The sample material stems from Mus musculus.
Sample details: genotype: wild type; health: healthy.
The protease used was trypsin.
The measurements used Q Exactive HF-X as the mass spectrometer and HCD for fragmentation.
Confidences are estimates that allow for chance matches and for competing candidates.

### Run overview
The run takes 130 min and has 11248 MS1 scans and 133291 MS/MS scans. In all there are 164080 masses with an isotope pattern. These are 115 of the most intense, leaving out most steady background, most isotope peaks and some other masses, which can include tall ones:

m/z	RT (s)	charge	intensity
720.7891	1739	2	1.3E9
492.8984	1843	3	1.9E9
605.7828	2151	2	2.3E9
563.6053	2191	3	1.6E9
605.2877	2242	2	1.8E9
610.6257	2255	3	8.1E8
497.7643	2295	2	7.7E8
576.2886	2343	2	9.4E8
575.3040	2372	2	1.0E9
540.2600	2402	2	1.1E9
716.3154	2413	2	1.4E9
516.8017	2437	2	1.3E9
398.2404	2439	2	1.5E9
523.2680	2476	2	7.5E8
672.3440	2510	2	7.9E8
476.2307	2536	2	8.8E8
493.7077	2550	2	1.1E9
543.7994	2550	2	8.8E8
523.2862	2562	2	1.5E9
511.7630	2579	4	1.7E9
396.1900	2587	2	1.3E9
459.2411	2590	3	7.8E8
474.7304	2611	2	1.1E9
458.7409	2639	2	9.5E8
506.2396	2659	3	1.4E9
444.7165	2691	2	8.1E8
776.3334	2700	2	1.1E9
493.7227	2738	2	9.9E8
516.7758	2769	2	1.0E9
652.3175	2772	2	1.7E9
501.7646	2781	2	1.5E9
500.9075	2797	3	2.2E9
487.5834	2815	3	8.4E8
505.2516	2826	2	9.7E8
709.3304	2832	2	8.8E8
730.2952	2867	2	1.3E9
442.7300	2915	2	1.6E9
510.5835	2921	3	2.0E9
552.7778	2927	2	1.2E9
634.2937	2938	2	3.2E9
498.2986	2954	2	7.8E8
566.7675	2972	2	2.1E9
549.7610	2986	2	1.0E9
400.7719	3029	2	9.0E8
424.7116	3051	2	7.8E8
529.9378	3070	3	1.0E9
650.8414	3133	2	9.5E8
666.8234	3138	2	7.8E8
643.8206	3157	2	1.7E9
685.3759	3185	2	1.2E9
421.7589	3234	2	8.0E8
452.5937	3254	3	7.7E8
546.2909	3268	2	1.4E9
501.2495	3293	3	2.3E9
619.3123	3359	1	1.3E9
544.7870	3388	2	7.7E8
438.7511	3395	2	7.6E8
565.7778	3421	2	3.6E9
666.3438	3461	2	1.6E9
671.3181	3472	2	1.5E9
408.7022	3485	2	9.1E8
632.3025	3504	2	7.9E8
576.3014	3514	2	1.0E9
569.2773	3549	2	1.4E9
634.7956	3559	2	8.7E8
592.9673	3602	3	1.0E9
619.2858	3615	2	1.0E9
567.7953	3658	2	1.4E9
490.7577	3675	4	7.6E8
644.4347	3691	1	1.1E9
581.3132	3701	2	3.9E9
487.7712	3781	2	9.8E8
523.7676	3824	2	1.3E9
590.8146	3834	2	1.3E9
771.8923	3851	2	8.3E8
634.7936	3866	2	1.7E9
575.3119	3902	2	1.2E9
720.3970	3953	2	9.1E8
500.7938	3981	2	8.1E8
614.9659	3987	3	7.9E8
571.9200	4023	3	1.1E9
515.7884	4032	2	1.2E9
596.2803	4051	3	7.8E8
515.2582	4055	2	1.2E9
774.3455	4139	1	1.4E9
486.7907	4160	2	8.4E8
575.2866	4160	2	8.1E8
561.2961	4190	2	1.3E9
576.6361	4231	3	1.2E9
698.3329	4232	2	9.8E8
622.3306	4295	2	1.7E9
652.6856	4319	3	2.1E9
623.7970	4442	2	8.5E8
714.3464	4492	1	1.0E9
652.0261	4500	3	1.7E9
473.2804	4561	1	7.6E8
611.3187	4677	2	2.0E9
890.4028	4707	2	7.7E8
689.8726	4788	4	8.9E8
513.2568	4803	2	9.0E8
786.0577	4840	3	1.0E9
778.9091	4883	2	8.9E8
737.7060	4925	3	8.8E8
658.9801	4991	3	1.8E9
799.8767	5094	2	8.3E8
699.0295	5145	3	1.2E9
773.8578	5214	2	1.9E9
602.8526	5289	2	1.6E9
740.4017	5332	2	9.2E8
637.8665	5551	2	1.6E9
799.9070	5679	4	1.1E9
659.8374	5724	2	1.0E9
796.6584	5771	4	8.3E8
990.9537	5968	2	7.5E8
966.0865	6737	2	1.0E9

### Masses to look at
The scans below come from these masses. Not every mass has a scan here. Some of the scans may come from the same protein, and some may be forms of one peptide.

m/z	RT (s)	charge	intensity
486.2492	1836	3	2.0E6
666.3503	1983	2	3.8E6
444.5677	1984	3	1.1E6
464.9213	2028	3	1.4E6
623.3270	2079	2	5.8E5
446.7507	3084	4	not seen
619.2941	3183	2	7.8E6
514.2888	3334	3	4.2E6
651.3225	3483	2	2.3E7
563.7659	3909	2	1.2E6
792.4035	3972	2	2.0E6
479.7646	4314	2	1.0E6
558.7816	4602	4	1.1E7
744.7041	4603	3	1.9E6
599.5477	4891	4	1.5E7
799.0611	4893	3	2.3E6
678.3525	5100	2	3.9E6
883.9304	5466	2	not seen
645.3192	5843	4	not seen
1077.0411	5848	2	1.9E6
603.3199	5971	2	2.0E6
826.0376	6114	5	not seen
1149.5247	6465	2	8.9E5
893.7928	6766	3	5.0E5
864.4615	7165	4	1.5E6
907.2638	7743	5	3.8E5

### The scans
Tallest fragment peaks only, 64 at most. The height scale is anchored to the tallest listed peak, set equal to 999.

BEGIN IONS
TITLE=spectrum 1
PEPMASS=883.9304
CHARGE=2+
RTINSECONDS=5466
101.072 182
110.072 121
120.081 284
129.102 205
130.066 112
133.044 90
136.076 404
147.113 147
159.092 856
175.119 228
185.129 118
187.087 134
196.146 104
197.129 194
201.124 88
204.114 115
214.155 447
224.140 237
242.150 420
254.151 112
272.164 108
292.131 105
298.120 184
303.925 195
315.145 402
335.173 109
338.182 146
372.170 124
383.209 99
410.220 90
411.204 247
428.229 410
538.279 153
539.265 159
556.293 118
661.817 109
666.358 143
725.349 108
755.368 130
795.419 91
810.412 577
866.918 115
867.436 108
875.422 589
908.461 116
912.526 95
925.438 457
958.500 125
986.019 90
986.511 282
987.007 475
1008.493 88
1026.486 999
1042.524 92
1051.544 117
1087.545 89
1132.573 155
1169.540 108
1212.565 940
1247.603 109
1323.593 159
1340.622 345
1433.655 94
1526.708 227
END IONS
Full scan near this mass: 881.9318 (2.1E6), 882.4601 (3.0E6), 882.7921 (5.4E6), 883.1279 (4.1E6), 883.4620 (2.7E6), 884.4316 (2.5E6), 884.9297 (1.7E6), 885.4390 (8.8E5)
Possible identities:
#1 AWNLIC(cam)DVSREEFK	90%
Source protein: Arginine--tRNA ligase, cytoplasmic (Rars1, Q9D0I9)
Marked peaks:
immonium F	120.081
y1-H2O	129.102
immonium C(cam)	133.044
y1	147.113
immonium W	159.092
b3	372.170
y12++	755.368
p-NH3++	875.422
y9	1169.540

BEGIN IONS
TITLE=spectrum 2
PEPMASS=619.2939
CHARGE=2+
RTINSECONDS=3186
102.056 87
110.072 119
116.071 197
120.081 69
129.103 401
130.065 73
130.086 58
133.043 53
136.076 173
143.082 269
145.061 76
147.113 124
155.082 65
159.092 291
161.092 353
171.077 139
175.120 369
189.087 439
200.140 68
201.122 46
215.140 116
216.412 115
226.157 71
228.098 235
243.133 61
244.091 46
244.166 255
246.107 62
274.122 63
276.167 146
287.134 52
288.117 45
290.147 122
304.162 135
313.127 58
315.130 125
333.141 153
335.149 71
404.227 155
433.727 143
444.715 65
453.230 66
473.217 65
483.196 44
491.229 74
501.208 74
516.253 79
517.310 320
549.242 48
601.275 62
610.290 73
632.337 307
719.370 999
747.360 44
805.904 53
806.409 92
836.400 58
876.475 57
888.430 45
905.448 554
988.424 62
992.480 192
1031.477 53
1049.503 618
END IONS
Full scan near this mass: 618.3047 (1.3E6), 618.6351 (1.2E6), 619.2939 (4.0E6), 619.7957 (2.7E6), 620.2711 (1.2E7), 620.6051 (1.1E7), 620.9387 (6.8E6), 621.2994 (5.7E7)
Possible identities:
#1 STGSWSDLQTR	99%
Source protein: Complement factor B (Cfb, P04186)
Marked peaks:
internal-GS	145.061
immonium W	159.092
a2	161.092
b2-H2O	171.077
y1	175.120
b2	189.087
b3-H2O	228.098
b3	246.107
y2	276.167
b4-H2O	315.130
b4	333.141
y3	404.227
y7-NH3++	444.715
y7++	453.230
b5-H2O	501.208
y9-H2O++	516.253
y4	517.310
p-H2O++	610.290
y5	632.337
y6	719.370
y7-NH3	888.430
y7	905.448
y8	992.480
y9	1049.503

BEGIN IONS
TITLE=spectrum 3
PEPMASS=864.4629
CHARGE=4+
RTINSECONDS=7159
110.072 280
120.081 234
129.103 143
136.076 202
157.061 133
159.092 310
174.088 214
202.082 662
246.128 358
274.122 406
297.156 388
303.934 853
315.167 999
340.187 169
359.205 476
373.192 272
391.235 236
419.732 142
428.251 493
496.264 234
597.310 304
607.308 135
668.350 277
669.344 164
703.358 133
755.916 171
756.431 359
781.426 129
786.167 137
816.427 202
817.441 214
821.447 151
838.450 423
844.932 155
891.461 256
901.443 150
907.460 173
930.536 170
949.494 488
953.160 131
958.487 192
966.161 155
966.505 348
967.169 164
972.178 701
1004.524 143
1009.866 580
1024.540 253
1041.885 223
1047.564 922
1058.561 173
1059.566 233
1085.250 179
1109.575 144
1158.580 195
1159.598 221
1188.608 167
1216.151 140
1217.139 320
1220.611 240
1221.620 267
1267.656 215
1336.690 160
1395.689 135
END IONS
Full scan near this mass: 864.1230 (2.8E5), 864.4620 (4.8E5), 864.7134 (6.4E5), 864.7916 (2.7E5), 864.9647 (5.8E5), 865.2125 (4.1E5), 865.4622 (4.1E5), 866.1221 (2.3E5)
Possible identities:
#1 NSILLGSVHTGFSLLVQGHVEELWGLATHPSR	99%
Source protein: Echinoderm microtubule-associated protein-like 2 (Eml2, Q7TNG5)
Marked peaks:
immonium H	110.072
immonium F	120.081
immonium W	159.092
a2	174.088
b2	202.082
b3-H2O	297.156
b3	315.167
y3	359.205
y8++	419.732
b4	428.251
y4	496.264
y5	597.310
y6	668.350
y7	781.426
y14++	816.427
y8	838.450
y15++	844.932
y17-H2O++	949.494
y26+++	953.160
y17++	958.487
y27+++	972.178
y28+++	1009.866
y9	1024.540
y29+++	1047.564
y30+++	1085.250
b22++	1159.598
y21++	1188.608
b23++	1216.151
y22++	1217.139
y23++	1267.656
y12	1395.689

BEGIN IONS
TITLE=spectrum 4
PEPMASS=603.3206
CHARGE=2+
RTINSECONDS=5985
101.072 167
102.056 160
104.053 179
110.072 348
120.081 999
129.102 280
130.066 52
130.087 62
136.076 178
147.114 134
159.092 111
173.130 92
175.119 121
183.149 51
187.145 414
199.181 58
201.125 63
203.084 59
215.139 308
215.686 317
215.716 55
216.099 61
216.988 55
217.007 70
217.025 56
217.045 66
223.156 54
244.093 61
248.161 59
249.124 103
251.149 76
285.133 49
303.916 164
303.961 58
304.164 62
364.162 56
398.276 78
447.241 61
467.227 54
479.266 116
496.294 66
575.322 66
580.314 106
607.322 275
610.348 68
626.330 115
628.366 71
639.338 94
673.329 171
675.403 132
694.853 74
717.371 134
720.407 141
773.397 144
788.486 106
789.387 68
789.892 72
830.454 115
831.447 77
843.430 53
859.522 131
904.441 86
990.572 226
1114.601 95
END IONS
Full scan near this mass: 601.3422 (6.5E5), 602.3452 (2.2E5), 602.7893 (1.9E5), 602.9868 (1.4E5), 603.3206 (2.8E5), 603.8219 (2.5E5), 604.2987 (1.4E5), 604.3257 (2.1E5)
Possible identities:
#1 ILHDFYIER	95%
Source protein: RNA polymerase II-associated protein 3 (Rpap3, Q9D706)
Marked peaks:
immonium E	102.056
immonium H	110.072
immonium F	120.081
immonium Y	136.076
y1	175.119
a2	199.181
y2	304.164
b4	479.266
y4	580.314
b5	626.330
b6	789.387

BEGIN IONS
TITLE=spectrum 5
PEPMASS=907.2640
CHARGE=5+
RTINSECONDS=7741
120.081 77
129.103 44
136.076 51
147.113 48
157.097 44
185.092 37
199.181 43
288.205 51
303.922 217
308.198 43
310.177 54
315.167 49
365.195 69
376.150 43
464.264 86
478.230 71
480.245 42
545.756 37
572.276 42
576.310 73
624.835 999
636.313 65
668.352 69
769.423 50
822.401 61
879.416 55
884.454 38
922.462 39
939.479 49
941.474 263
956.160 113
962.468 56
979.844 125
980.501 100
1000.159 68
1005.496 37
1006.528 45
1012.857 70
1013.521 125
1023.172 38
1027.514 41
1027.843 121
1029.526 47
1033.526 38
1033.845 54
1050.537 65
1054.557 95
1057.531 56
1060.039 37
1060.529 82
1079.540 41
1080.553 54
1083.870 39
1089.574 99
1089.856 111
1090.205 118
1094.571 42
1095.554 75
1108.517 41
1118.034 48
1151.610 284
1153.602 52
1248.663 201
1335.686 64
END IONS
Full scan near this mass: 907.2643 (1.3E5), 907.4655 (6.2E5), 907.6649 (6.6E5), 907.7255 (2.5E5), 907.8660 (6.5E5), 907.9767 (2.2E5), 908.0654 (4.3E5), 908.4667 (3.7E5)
Possible identities:
#1 LNHVGDWGTQFGMLIAHLQDKFPDYLTVSPPIGDLQAFYK	90%
Source protein: Arginine--tRNA ligase, cytoplasmic (Rars1, Q9D0I9)
Marked peaks:
immonium F	120.081
y1-H2O	129.103
immonium Y	136.076
y1	147.113
internal-VG	157.097
internal-SP	185.092
internal-PPI	308.198
y2	310.177
b3	365.195
internal-PDY	376.150
b4	464.264
internal-PPIGD	480.245
b10-H2O++	545.756
y10++	576.310
y11++	624.835
b6	636.313
y12++	668.352
y6	769.423
b7	822.401
b8	879.416
y7	884.454
y8	941.474
b27+++	1033.526
y9	1054.557
b19++	1060.039
b29+++	1095.554
b10	1108.517
y10	1151.610
y11	1248.663
y12	1335.686

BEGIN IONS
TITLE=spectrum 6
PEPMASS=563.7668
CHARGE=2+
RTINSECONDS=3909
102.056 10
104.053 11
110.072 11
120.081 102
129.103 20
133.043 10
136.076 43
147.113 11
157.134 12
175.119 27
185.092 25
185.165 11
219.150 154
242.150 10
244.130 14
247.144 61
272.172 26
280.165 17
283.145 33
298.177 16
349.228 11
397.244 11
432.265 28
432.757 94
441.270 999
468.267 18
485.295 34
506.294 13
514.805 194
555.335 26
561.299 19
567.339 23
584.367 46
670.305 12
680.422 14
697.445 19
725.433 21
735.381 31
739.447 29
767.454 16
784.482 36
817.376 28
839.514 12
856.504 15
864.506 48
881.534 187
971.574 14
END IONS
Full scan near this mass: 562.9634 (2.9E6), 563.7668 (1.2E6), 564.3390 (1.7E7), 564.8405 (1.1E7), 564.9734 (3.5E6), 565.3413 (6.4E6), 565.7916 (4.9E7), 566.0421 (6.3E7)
Possible identities:
#1 EYC(cam)IADLSR	90%
Source protein: Protein FRA10AC1 homolog (Fra10ac1, Q8BP78)
Marked peaks:
a1	102.056
immonium C(cam)	133.043
immonium Y	136.076
y1	175.119
y5	561.299
y7-NH3	817.376

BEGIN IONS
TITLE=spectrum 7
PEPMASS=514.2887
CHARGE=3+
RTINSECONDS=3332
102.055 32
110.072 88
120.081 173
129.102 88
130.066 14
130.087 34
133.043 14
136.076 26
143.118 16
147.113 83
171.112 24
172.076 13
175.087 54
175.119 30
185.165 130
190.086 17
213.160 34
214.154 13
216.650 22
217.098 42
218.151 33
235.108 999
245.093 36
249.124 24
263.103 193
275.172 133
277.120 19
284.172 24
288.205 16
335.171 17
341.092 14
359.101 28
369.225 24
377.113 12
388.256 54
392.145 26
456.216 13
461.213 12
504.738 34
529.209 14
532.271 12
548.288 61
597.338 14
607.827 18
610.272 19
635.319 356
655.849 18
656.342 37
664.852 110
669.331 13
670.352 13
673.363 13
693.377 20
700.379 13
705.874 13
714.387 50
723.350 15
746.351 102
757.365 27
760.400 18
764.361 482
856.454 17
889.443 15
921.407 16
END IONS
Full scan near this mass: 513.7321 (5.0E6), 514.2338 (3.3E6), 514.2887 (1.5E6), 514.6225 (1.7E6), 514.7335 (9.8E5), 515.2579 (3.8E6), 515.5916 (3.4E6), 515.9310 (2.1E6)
Possible identities:
#1 LVNNGEKLEFLHK	99%
Source protein: Splicing factor 3B subunit 3 (Sf3b3, Q921M3)
Marked peaks:
immonium E	102.055
immonium H	110.072
immonium F	120.081
y1-H2O	129.102
y1-NH3	130.087
y1	147.113
a2	185.165
b2	213.160
y2	284.172
y10++	607.827
y11-H2O++	655.849
y5-NH3	656.342
y11++	664.852
y5	673.363
y12-NH3++	705.874
y12++	714.387
Probably mixed in: DFESC(cam)LGAK/2 at m/z 513.73, with y2 218.151, b2 263.103, y3 275.172, y4 388.256, b3 392.145, y5 548.288, y6 635.319, y7 764.361

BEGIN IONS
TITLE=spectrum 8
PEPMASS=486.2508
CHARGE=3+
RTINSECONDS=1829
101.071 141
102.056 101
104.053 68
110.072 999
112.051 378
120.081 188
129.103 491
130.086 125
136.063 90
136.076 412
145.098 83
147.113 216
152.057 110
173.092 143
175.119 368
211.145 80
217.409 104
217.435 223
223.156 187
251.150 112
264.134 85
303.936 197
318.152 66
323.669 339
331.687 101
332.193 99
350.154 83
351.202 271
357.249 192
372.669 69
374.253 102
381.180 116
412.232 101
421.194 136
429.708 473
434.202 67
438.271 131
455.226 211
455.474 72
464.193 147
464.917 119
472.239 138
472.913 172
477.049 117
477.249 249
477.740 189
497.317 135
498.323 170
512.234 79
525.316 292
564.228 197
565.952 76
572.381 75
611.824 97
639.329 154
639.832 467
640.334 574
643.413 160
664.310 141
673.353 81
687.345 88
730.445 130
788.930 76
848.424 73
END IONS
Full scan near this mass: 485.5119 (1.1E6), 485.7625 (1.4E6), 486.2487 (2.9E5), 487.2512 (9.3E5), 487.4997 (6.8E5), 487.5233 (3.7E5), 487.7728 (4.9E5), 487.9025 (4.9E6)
Possible identities:
#1 MREM(ox)YSASKPLK	55%
#2 M(ox)REMYSASKPLK	35%
Source protein: Adenosylhomocysteinase (Ahcy, P50247)
Marked peaks (best match):
immonium E	102.056
immonium M	104.053
y1-H2O	129.103
y1-NH3	130.086
b2-NH3++	136.063
immonium Y	136.076
y1	147.113
y3	357.249
p-CH4SO+++	464.917
b4	564.228
y5	572.381
y6	643.413
y7	730.445

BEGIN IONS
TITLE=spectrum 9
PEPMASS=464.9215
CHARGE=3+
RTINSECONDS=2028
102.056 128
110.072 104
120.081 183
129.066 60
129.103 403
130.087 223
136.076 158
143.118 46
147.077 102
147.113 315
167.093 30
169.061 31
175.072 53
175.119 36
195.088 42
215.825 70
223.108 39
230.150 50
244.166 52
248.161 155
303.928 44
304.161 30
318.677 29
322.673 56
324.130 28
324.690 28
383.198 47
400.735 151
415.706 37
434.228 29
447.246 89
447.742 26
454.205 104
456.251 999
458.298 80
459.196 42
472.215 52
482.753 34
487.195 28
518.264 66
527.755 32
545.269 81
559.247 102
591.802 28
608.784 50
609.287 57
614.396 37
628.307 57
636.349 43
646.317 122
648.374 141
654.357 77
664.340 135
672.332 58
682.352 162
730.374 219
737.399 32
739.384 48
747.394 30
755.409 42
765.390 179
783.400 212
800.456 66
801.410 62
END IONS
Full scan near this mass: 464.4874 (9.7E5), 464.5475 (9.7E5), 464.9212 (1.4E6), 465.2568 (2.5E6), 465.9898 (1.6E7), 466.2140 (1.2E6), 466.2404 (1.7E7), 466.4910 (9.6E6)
Possible identities:
#1 TTWKEVSKASQK	90%
Source protein: Coiled-coil domain containing 187 (Ccdc187, A0A2I3BPI0)
Marked peaks:
immonium E	102.056
y1-H2O	129.103
y1-NH3	130.087
y1	147.113
y6++	324.690
b5-H2O	628.307
b5	646.317
y6	648.374

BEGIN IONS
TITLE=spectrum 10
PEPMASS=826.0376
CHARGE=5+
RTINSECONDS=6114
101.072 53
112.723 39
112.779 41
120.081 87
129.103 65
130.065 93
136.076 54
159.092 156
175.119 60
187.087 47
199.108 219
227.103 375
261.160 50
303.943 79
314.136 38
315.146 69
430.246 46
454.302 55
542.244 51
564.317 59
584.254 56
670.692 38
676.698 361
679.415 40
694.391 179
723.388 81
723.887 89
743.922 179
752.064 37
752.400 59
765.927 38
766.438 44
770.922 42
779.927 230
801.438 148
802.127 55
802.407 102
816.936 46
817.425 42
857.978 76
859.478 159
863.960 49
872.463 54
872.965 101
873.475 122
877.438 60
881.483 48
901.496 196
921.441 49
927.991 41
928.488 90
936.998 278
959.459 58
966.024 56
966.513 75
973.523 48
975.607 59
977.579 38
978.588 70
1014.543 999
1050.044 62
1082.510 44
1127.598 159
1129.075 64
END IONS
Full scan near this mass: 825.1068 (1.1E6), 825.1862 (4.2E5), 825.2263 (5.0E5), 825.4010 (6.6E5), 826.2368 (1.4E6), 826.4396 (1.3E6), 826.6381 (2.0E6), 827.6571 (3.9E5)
Possible identities:
#1 EILHAIGKIPEDEIWQPEPESLDVPARPITSTFLER	90%
Source protein: Amine oxidase [flavin-containing] B (Maob, Q8BW75)
Marked peaks:
immonium Q	101.072
immonium F	120.081
immonium W	159.092
y1	175.119
internal-PE-CO	199.108
internal-PE	227.103
internal-FL	261.160
internal-PES	314.136
internal-WQ	315.146
internal-PESLD	542.244
b5	564.317
internal-PEDEI	584.254
y18+++	676.698
y12++	694.391
b13++	723.388
b13++ 13C	723.887
y13++	743.922
y20+++	752.064
y6	752.400
b14-H2O++	770.922
b14++	779.927
y14++	801.438
y15++	857.978
b15-H2O++	863.960
b15++	872.965
b15++ 13C	873.475
y16++	901.496
b16-H2O++	927.991
b16-NH3++	928.488
b16++	936.998
y17++	966.024
b9	975.607
y18++	1014.543
b18++	1050.044
y20++	1127.598

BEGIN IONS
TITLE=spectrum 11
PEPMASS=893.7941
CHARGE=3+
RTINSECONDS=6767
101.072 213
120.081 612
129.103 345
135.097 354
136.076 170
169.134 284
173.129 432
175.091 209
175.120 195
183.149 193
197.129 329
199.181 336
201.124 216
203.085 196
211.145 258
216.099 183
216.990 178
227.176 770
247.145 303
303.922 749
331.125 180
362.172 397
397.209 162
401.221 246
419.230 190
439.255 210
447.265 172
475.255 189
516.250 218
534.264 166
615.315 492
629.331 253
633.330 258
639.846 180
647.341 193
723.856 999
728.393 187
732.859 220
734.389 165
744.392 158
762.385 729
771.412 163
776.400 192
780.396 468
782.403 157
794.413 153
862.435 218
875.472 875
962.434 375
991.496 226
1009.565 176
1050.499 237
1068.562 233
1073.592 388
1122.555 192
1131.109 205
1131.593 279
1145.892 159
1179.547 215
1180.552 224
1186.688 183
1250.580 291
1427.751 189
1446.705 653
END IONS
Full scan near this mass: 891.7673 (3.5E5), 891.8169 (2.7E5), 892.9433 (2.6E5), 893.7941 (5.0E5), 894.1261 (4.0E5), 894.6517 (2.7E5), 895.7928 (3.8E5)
Possible identities: no confident match

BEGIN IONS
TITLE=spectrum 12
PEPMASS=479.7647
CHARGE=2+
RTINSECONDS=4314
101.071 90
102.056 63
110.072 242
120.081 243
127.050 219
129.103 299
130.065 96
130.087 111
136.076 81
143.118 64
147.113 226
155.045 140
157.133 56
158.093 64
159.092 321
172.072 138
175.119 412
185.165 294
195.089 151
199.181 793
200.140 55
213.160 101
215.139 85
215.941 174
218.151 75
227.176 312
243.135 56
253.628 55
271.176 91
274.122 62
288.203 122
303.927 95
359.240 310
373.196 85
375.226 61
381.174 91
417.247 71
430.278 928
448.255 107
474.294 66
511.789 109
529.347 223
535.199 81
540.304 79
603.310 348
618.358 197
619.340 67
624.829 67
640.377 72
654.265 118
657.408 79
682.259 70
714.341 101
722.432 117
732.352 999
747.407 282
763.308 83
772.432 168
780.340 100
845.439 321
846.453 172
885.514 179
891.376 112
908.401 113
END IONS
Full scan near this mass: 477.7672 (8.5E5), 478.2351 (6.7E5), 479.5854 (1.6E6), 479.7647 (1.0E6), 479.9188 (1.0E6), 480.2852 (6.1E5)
Possible identities:
#1 LLEGEEIR	99%
Source protein: Keratin, type II cytoskeletal 1 (Krt1, P04104) (or a close relative), a common contaminant
Marked peaks:
immonium E	102.056
y1-NH3	158.093
y1	175.119
a2	199.181
b2	227.176
y2-NH3	271.176
y2	288.203
y3	417.247
y5	603.310
y6-H2O	714.341
y6	732.352
y7	845.439
Probably mixed in: GNWGHLDQVAALR/3 at m/z 479.59, with b2 172.072, y3 359.240, y4 430.278, y5 529.347, y6 657.408, y7 772.432, b7 780.340, y8 885.514, b8 908.401

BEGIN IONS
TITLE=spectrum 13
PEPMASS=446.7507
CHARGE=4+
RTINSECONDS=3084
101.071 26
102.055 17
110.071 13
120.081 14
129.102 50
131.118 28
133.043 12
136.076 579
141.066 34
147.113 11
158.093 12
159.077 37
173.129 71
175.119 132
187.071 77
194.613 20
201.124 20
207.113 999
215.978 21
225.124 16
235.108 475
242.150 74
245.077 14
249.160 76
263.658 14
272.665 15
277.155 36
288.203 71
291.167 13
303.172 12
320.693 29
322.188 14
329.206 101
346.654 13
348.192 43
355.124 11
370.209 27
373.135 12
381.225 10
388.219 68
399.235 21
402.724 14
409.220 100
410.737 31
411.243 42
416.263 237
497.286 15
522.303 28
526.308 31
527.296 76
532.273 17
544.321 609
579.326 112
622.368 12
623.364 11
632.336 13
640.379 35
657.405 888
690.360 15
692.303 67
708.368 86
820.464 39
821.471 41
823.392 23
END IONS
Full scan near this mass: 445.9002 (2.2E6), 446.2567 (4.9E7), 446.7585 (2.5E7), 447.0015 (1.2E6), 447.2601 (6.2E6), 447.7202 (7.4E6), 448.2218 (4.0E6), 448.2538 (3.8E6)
Possible identities:
#1 IKLTEDPEKQTLPGSK	60%
#2 another sequence or form	40%
Source protein: Nicotinate phosphoribosyltransferase (Naprt, Q8CC86), if the peptide is right
Marked peaks:
immonium Q	101.071
immonium E	102.055
y1-H2O	129.102
y1	147.113
y4++	194.613
y5-H2O++	242.150
y3	291.167
y4-H2O	370.209
y4	388.219
Probably mixed in: ADEGISFR/2 at m/z 447.72, with y1 175.119, b2 187.071, y2 322.188, b4 373.135, y3 409.220, y4 522.303, y5 579.326, y6 708.368, y7 823.392

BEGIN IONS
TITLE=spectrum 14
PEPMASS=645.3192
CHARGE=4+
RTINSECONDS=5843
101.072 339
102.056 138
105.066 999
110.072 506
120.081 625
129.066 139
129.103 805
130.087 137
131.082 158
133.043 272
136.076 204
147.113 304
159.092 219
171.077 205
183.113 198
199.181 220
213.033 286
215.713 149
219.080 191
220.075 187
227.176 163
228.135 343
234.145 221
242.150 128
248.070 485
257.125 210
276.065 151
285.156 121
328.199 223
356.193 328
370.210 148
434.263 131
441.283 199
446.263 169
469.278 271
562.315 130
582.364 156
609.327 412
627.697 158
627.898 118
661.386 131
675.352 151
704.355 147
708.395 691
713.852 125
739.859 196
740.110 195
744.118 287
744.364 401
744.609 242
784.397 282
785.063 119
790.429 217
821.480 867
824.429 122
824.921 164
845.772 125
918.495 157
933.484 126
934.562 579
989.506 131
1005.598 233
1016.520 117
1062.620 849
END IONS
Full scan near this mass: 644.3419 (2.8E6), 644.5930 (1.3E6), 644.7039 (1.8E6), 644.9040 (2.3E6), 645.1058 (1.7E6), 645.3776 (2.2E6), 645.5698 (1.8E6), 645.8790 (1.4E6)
Possible identities: none found
A peptide near this m/z would explain some peaks: GAVGALLVYDIAK/2 at m/z 645.38, with b2 129.066, y1 147.113, b3 228.135, b4 285.156, b5 356.193, y4 446.263, b6 469.278, b7 582.364, y5 609.327, y6 708.395, y7 821.480, y8 934.562, y9 1005.598, y10 1062.620

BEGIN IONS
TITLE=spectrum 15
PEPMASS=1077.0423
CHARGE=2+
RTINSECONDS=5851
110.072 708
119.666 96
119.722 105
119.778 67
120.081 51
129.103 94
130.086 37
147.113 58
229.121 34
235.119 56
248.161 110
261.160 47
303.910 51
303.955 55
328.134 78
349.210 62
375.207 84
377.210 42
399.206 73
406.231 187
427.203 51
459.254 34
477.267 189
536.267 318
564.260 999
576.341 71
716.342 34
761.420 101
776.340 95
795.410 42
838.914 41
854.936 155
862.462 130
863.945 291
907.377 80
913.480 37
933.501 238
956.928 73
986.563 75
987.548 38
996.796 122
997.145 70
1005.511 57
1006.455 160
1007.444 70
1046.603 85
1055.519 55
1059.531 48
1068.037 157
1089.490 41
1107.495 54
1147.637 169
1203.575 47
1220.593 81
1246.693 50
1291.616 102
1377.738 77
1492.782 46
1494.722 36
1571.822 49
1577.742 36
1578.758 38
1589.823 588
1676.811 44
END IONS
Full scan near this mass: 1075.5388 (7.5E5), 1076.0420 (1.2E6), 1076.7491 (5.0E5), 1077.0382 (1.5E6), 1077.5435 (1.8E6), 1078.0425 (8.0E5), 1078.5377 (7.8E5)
Possible identities:
#1 C(pyrocam)LAVHPDMVTIATGQVAGTTK	70%
#2 another sequence or form	30%
Source protein: Echinoderm microtubule-associated protein-like 2 (Eml2, Q7TNG5), if the peptide is right
Marked peaks:
immonium H	110.072
y1-H2O	129.103
y1-NH3	130.086
y1	147.113
internal-HP	235.119
y2	248.161
b3	328.134
y3	349.210
a4	399.206
y4	406.231
b4	427.203
y5-H2O	459.254
y5	477.267
a5	536.267
b5	564.260
y6	576.341
b14-H2O++	716.342
y8	761.420
b7	776.340
y16++	795.410
b16++	838.914
y17-H2O++	854.936
y9	862.462
y17++	863.945
b8	907.377
y18++	913.480
y10	933.501
b9	1006.455
y11	1046.603
p-H2O++	1068.037
b10-H2O	1089.490
b10	1107.495
y12	1147.637
b11	1220.593
y13	1246.693
b12	1291.616
y14	1377.738
y15	1492.782
y16-H2O	1571.822
b15	1577.742
b15 13C	1578.758
y16	1589.823
b16	1676.811

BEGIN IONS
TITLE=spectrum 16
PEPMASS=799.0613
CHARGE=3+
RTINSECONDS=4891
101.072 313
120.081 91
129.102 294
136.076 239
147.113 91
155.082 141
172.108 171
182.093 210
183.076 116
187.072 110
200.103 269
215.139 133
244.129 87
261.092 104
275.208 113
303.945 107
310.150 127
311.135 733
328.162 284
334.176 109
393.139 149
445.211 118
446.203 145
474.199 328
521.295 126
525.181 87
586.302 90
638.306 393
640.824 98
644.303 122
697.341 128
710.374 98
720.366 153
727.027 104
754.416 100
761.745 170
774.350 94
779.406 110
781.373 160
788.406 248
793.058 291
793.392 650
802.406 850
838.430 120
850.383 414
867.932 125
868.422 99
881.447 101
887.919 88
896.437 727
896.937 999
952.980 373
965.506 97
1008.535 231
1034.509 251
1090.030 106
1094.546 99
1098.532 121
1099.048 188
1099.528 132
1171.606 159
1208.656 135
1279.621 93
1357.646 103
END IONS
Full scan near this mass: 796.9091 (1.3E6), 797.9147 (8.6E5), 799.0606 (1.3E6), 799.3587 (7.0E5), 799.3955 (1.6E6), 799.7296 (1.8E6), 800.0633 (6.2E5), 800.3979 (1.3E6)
Possible identities:
#1 QAQYLGMPINGPFKPDHYRY	99%
Source protein: Adenosylhomocysteinase (Ahcy, P50247)
Marked peaks:
a1	101.072
immonium F	120.081
immonium Y	136.076
internal-GP	155.082
a2	172.108
b2-H2O	182.093
b2-NH3	183.076
b2	200.103
b3-H2O	310.150
b3-NH3	311.135
b3	328.162
internal-YLG	334.176
b4-NH3	474.199
b5-H2O	586.302
y4	638.306
b6-NH3	644.303
y11++	697.341
p-H2O+++	793.058
p-NH3+++	793.392
y13++	802.406
y6	850.383
y14++	867.932
y15-NH3++	887.919
y15++	896.437
y15++ 13C	896.937
y16++	952.980
y17++	1034.509
y18-NH3++	1090.030
y18++	1098.532
b10-NH3	1099.528
y10	1279.621

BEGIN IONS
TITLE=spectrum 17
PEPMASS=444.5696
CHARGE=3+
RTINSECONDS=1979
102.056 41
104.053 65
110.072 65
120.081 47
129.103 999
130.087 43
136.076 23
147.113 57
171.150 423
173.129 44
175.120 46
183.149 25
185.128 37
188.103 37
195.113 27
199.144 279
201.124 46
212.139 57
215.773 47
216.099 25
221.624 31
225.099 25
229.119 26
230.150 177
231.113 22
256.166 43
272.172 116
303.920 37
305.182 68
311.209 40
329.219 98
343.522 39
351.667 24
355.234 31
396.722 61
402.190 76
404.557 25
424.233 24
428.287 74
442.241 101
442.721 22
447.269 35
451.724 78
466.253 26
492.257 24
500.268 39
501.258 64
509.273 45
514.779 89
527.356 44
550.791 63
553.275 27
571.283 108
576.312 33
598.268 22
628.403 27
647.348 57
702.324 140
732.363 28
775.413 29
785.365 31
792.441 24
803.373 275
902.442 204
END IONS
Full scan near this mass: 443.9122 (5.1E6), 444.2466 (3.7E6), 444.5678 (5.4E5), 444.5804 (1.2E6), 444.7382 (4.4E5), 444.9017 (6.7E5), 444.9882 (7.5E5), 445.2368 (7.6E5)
Possible identities:
#1 NTVELQAESGKR	90%
Source protein: Protein phosphatase 1G (Ppm1g, Q61074)
Marked peaks:
immonium E	102.056
y1	175.120
a2	188.103
b2	216.099
y4	447.269
y9-H2O++	500.268
y9++	509.273
y5	576.312
y6	647.348
y7	775.413
Probably mixed in: TKVVVTMEHSAK/3 at m/z 443.91, with y1 147.113, b2 230.150, y3 305.182, b3 329.219, b4 428.287, y4 442.241, b5 527.356, y5 571.283, b6 628.403, y6 702.324, y7 803.373, y8 902.442

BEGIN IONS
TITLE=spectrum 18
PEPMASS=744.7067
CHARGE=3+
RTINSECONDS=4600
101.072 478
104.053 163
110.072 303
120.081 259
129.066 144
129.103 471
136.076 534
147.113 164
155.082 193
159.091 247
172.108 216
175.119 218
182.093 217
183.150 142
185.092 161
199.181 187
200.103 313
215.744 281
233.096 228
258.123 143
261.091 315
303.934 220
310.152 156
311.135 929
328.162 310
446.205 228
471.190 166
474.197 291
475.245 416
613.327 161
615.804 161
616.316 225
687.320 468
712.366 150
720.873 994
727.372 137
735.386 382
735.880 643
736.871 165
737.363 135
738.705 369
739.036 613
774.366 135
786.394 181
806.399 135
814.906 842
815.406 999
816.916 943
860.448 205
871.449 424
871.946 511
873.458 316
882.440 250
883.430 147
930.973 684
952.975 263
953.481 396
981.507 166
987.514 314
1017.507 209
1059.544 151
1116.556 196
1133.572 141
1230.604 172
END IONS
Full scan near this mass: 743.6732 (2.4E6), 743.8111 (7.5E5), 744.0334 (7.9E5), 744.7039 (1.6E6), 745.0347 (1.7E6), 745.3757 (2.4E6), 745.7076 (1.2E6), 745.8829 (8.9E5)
Relative to scan 16, the neutral mass is about 163.06 Da lighter. Shared peaks include scan 16's b2 and b3. Moved by the same mass, divided by the ion's charge: scan 16's y4 to 475.245 (y3 here), y6 to 687.320 (y5 here), y11++ to 615.804 (y10++ here), y13++ to 720.873 (y12++ here), y14++ to 786.394 (y13++ here).
Possible identities:
#1 QAQYLGMPINGPFKPDHYR	99%
Source protein: Adenosylhomocysteinase (Ahcy, P50247)
Marked peaks:
a1	101.072
immonium M	104.053
immonium H	110.072
immonium F	120.081
immonium Y	136.076
internal-GP	155.082
a2	172.108
y1	175.119
b2-H2O	182.093
b2	200.103
b3-H2O	310.152
b3-NH3	311.135
b3	328.162
b4-NH3	474.197
y3	475.245
y10++	615.804
y5	687.320
y12-NH3++	712.366
y12++	720.873
p-H2O+++	738.705
p-NH3+++	739.036
b7-H2O	774.366
y13++	786.394
y14-NH3++	806.399
y14++	814.906
y6	815.406
y15++	871.449
y15++ 13C	871.946
y16++	952.975
y16++ 13C	953.481
y8	1059.544
b10	1116.556
y10	1230.604

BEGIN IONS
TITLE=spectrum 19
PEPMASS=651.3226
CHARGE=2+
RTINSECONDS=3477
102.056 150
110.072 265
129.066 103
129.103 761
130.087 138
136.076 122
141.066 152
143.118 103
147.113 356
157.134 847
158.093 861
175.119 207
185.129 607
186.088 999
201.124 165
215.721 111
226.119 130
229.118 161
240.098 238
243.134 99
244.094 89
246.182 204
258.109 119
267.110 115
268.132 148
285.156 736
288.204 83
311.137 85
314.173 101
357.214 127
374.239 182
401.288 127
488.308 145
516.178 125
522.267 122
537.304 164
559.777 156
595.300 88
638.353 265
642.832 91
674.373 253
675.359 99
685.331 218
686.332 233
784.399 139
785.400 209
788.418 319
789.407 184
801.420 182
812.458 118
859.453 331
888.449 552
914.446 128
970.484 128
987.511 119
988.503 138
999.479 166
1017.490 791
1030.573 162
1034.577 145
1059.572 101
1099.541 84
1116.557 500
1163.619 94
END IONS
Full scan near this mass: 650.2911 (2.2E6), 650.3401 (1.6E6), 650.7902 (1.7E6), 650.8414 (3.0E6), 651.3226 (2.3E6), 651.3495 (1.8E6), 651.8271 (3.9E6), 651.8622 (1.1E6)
Possible identities:
#1 NAVESYTYNIK	99%
Source protein: Heat shock-related 70 kDa protein 2 (Hspa2, P17156)
Marked peaks:
immonium E	102.056
y1-H2O	129.103
y1-NH3	130.087
immonium Y	136.076
y1	147.113
a2	158.093
b2	186.088
internal-VE-CO	201.124
internal-VE	229.118
b3-NH3	268.132
b3	285.156
y3-NH3	357.214
y3	374.239
y4	537.304
y5	638.353
y6	801.420
y7	888.449
y8-H2O	999.479
y8	1017.490
y9-NH3	1099.541
y9	1116.557
Probably mixed in: ALEQANGELEVK/2 at m/z 650.84, with b2 185.129, y2 246.182, b3 314.173, y4 488.308, y6 674.373, y7 788.418, y8 859.453, y9 987.511

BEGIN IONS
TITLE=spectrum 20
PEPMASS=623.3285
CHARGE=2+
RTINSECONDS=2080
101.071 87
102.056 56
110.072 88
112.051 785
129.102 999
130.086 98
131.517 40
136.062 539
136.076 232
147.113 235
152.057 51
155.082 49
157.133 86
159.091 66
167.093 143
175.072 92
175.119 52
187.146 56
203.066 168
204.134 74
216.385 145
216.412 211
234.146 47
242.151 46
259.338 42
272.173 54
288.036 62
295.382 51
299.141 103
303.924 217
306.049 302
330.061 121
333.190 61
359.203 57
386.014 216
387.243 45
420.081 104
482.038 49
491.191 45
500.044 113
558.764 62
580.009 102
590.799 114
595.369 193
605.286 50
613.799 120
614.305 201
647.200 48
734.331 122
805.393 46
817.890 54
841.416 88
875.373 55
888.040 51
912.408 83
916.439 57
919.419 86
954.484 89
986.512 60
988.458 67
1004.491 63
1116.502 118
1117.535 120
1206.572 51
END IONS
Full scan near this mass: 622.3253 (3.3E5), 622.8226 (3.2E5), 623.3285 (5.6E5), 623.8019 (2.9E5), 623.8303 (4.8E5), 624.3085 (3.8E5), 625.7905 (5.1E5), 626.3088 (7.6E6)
Possible identities:
#1 KYLTSNTAYGK	90%
Source protein: Pantothenate kinase 1 (Pank1, Q8K4K6)
Marked peaks:
y1-H2O	129.102
y1-NH3	130.086
immonium Y	136.076
y1	147.113
y2	204.134
b3-H2O	387.243
y8	841.416
y9	954.484
y10	1117.535

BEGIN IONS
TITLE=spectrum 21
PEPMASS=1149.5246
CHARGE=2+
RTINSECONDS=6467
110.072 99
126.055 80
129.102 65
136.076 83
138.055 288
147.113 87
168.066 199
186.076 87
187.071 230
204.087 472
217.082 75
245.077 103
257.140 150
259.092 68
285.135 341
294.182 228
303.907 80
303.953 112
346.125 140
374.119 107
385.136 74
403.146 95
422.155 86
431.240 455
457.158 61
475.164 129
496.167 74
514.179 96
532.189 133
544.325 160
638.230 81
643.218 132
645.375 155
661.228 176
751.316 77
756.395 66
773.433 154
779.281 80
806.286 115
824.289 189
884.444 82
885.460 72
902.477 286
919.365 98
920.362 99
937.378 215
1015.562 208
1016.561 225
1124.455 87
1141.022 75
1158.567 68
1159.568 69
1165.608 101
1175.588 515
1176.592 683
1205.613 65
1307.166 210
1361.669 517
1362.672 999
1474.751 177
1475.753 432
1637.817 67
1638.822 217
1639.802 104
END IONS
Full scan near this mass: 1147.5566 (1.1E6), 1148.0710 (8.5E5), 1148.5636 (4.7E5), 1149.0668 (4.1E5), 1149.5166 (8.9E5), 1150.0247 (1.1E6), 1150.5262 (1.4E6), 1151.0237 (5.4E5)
Possible identities:
#1 GETDEEYLWC(cam)IEQTLHFK	99%
Source protein: Adenosylhomocysteinase (Ahcy, P50247)
Marked peaks:
immonium H	110.072
y1-H2O	129.102
immonium Y	136.076
y1	147.113
b2	187.071
internal-TD	217.082
internal-DE	245.077
internal-HF-CO	257.140
internal-EE	259.092
internal-HF	285.135
y2	294.182
internal-ETD	346.125
internal-DEE	374.119
b4-H2O	385.136
b4	403.146
internal-EEY	422.155
y3	431.240
b5-H2O	514.179
b5	532.189
y4	544.325
b6-H2O	643.218
y5	645.375
b6	661.228
y6	773.433
b7-H2O	806.286
b7	824.289
y7	902.477
b8-H2O	919.365
b8-H2O 13C	920.362
b8	937.378
y8	1015.562
y8 13C	1016.561
p-NH3++	1141.022
y9-NH3	1158.567
y9-NH3 13C	1159.568
y9	1175.588
y9 13C	1176.592
y10	1361.669
y11	1474.751
y12	1637.817

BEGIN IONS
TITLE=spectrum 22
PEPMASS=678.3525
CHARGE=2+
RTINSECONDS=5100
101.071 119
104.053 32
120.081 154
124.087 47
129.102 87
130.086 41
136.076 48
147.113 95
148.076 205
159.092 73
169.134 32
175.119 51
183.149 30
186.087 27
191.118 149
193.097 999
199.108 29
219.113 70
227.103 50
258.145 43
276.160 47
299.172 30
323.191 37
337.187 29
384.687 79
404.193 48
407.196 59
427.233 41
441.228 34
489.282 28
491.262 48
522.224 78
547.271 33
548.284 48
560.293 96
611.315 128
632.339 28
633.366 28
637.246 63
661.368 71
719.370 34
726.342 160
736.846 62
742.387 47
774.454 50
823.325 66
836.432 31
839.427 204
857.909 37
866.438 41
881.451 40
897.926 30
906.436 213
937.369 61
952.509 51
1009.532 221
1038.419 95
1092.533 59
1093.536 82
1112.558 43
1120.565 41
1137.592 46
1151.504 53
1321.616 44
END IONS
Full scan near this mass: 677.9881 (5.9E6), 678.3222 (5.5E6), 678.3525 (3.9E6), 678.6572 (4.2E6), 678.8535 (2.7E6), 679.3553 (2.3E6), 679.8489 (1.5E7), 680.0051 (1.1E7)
Possible identities:
#1 AFQGLLDSYSVR	99%
Source protein: Nicotinate phosphoribosyltransferase (Naprt, Q8CC86)
Marked peaks:
immonium Q	101.071
immonium F	120.081
immonium Y	136.076
y1	175.119
a2	191.118
b2	219.113
internal-QGL	299.172
b4	404.193
y10-H2O++	560.293
y5	611.315
y6	726.342
y7	839.427
y8	952.509
y9	1009.532
y10-NH3	1120.565
y10	1137.592
Probably mixed in: HVLSTFGPVPEFSGATVER/3 at m/z 677.35, with y6 632.339, y7 719.370, b7 742.387, y8 866.438, y10 1092.533

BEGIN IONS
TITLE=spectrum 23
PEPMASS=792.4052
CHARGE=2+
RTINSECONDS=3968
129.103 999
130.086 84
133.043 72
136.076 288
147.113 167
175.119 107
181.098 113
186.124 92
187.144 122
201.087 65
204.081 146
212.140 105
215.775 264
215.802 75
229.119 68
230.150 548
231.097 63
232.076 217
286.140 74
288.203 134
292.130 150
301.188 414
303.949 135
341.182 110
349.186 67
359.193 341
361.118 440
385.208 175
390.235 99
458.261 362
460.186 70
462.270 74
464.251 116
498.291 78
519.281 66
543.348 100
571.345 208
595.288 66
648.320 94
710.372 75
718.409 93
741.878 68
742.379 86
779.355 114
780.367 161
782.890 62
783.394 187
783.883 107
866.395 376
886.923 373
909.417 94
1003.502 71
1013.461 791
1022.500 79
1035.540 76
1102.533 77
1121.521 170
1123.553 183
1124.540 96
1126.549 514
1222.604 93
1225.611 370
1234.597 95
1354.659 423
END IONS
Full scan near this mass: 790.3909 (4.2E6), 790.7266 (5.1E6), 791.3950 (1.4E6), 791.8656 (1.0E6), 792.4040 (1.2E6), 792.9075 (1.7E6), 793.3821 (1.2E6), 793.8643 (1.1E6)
Possible identities:
#1 TKEVIFSMEEGSVK	99%
Source protein: Echinoderm microtubule-associated protein-like 2 (Eml2, Q7TNG5)
Marked peaks:
y1-H2O	129.103
y1-NH3	130.086
y1	147.113
b2-H2O	212.140
internal-EV	229.119
b2	230.150
b3-H2O	341.182
b3	359.193
y4	390.235
b4	458.261
y5	519.281
a5	543.348
b5	571.345
y6	648.320
b6	718.409
y13++	741.878
y13++ 13C	742.379
y7	779.355
p-H2O++	783.394
p-NH3++	783.883
y8	866.395
y9	1013.461
y10	1126.549
y11	1225.611
y12	1354.659

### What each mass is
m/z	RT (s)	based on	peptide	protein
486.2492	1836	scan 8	MREM(ox)YSASKPLK (site uncertain)	Ahcy
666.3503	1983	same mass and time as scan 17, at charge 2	NTVELQAESGKR	Ppm1g
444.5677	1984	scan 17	NTVELQAESGKR	Ppm1g
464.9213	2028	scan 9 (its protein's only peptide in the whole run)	TTWKEVSKASQK	Ccdc187 (rests on one peptide)
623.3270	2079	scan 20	KYLTSNTAYGK	Pank1
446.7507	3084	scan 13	IKLTEDPEKQTLPGSK (uncertain)	Naprt, if the peptide is right
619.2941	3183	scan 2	STGSWSDLQTR	Cfb
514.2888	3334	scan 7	LVNNGEKLEFLHK	Sf3b3
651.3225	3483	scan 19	NAVESYTYNIK	Hspa2
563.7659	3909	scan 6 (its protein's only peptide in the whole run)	EYC(cam)IADLSR	Fra10ac1 (rests on one peptide)
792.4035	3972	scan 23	TKEVIFSMEEGSVK	Eml2
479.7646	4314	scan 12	LLEGEEIR	Krt1 (or a close relative), a contaminant
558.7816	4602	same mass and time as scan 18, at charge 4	QAQYLGMPINGPFKPDHYR	Ahcy
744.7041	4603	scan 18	QAQYLGMPINGPFKPDHYR	Ahcy
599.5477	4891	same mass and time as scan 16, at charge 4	QAQYLGMPINGPFKPDHYRY	Ahcy
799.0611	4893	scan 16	QAQYLGMPINGPFKPDHYRY	Ahcy
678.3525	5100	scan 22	AFQGLLDSYSVR	Naprt
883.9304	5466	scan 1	AWNLIC(cam)DVSREEFK	Rars1
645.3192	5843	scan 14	no label	-
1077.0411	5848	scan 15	C(pyrocam)LAVHPDMVTIATGQVAGTTK (uncertain)	Eml2, if the peptide is right
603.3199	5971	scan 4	ILHDFYIER	Rpap3
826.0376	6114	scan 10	EILHAIGKIPEDEIWQPEPESLDVPARPITSTFLER	Maob
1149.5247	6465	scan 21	GETDEEYLWC(cam)IEQTLHFK	Ahcy
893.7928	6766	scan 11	no label	-
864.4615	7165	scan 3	NSILLGSVHTGFSLLVQGHVEELWGLATHPSR	Eml2
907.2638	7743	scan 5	LNHVGDWGTQFGMLIAHLQDKFPDYLTVSPPIGDLQAFYK	Rars1

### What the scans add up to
- Scans 1 and 5: 2 peptides of Arginine--tRNA ligase, cytoplasmic (Rars1, Q9D0I9). These scans cover residues 235-274 and 307-320 of its 660 residues.
- Scans 3 and 23: 2 peptides of Echinoderm microtubule-associated protein-like 2 (Eml2, Q7TNG5). These scans cover residues 9-22 and 358-389 of its 649 residues. Scan 15 may belong here too.
- Scans 8, 16, 18 and 21: 4 peptides of Adenosylhomocysteinase (Ahcy, P50247). These scans cover residues 35-46, 104-121 and 413-432 of its 432 residues.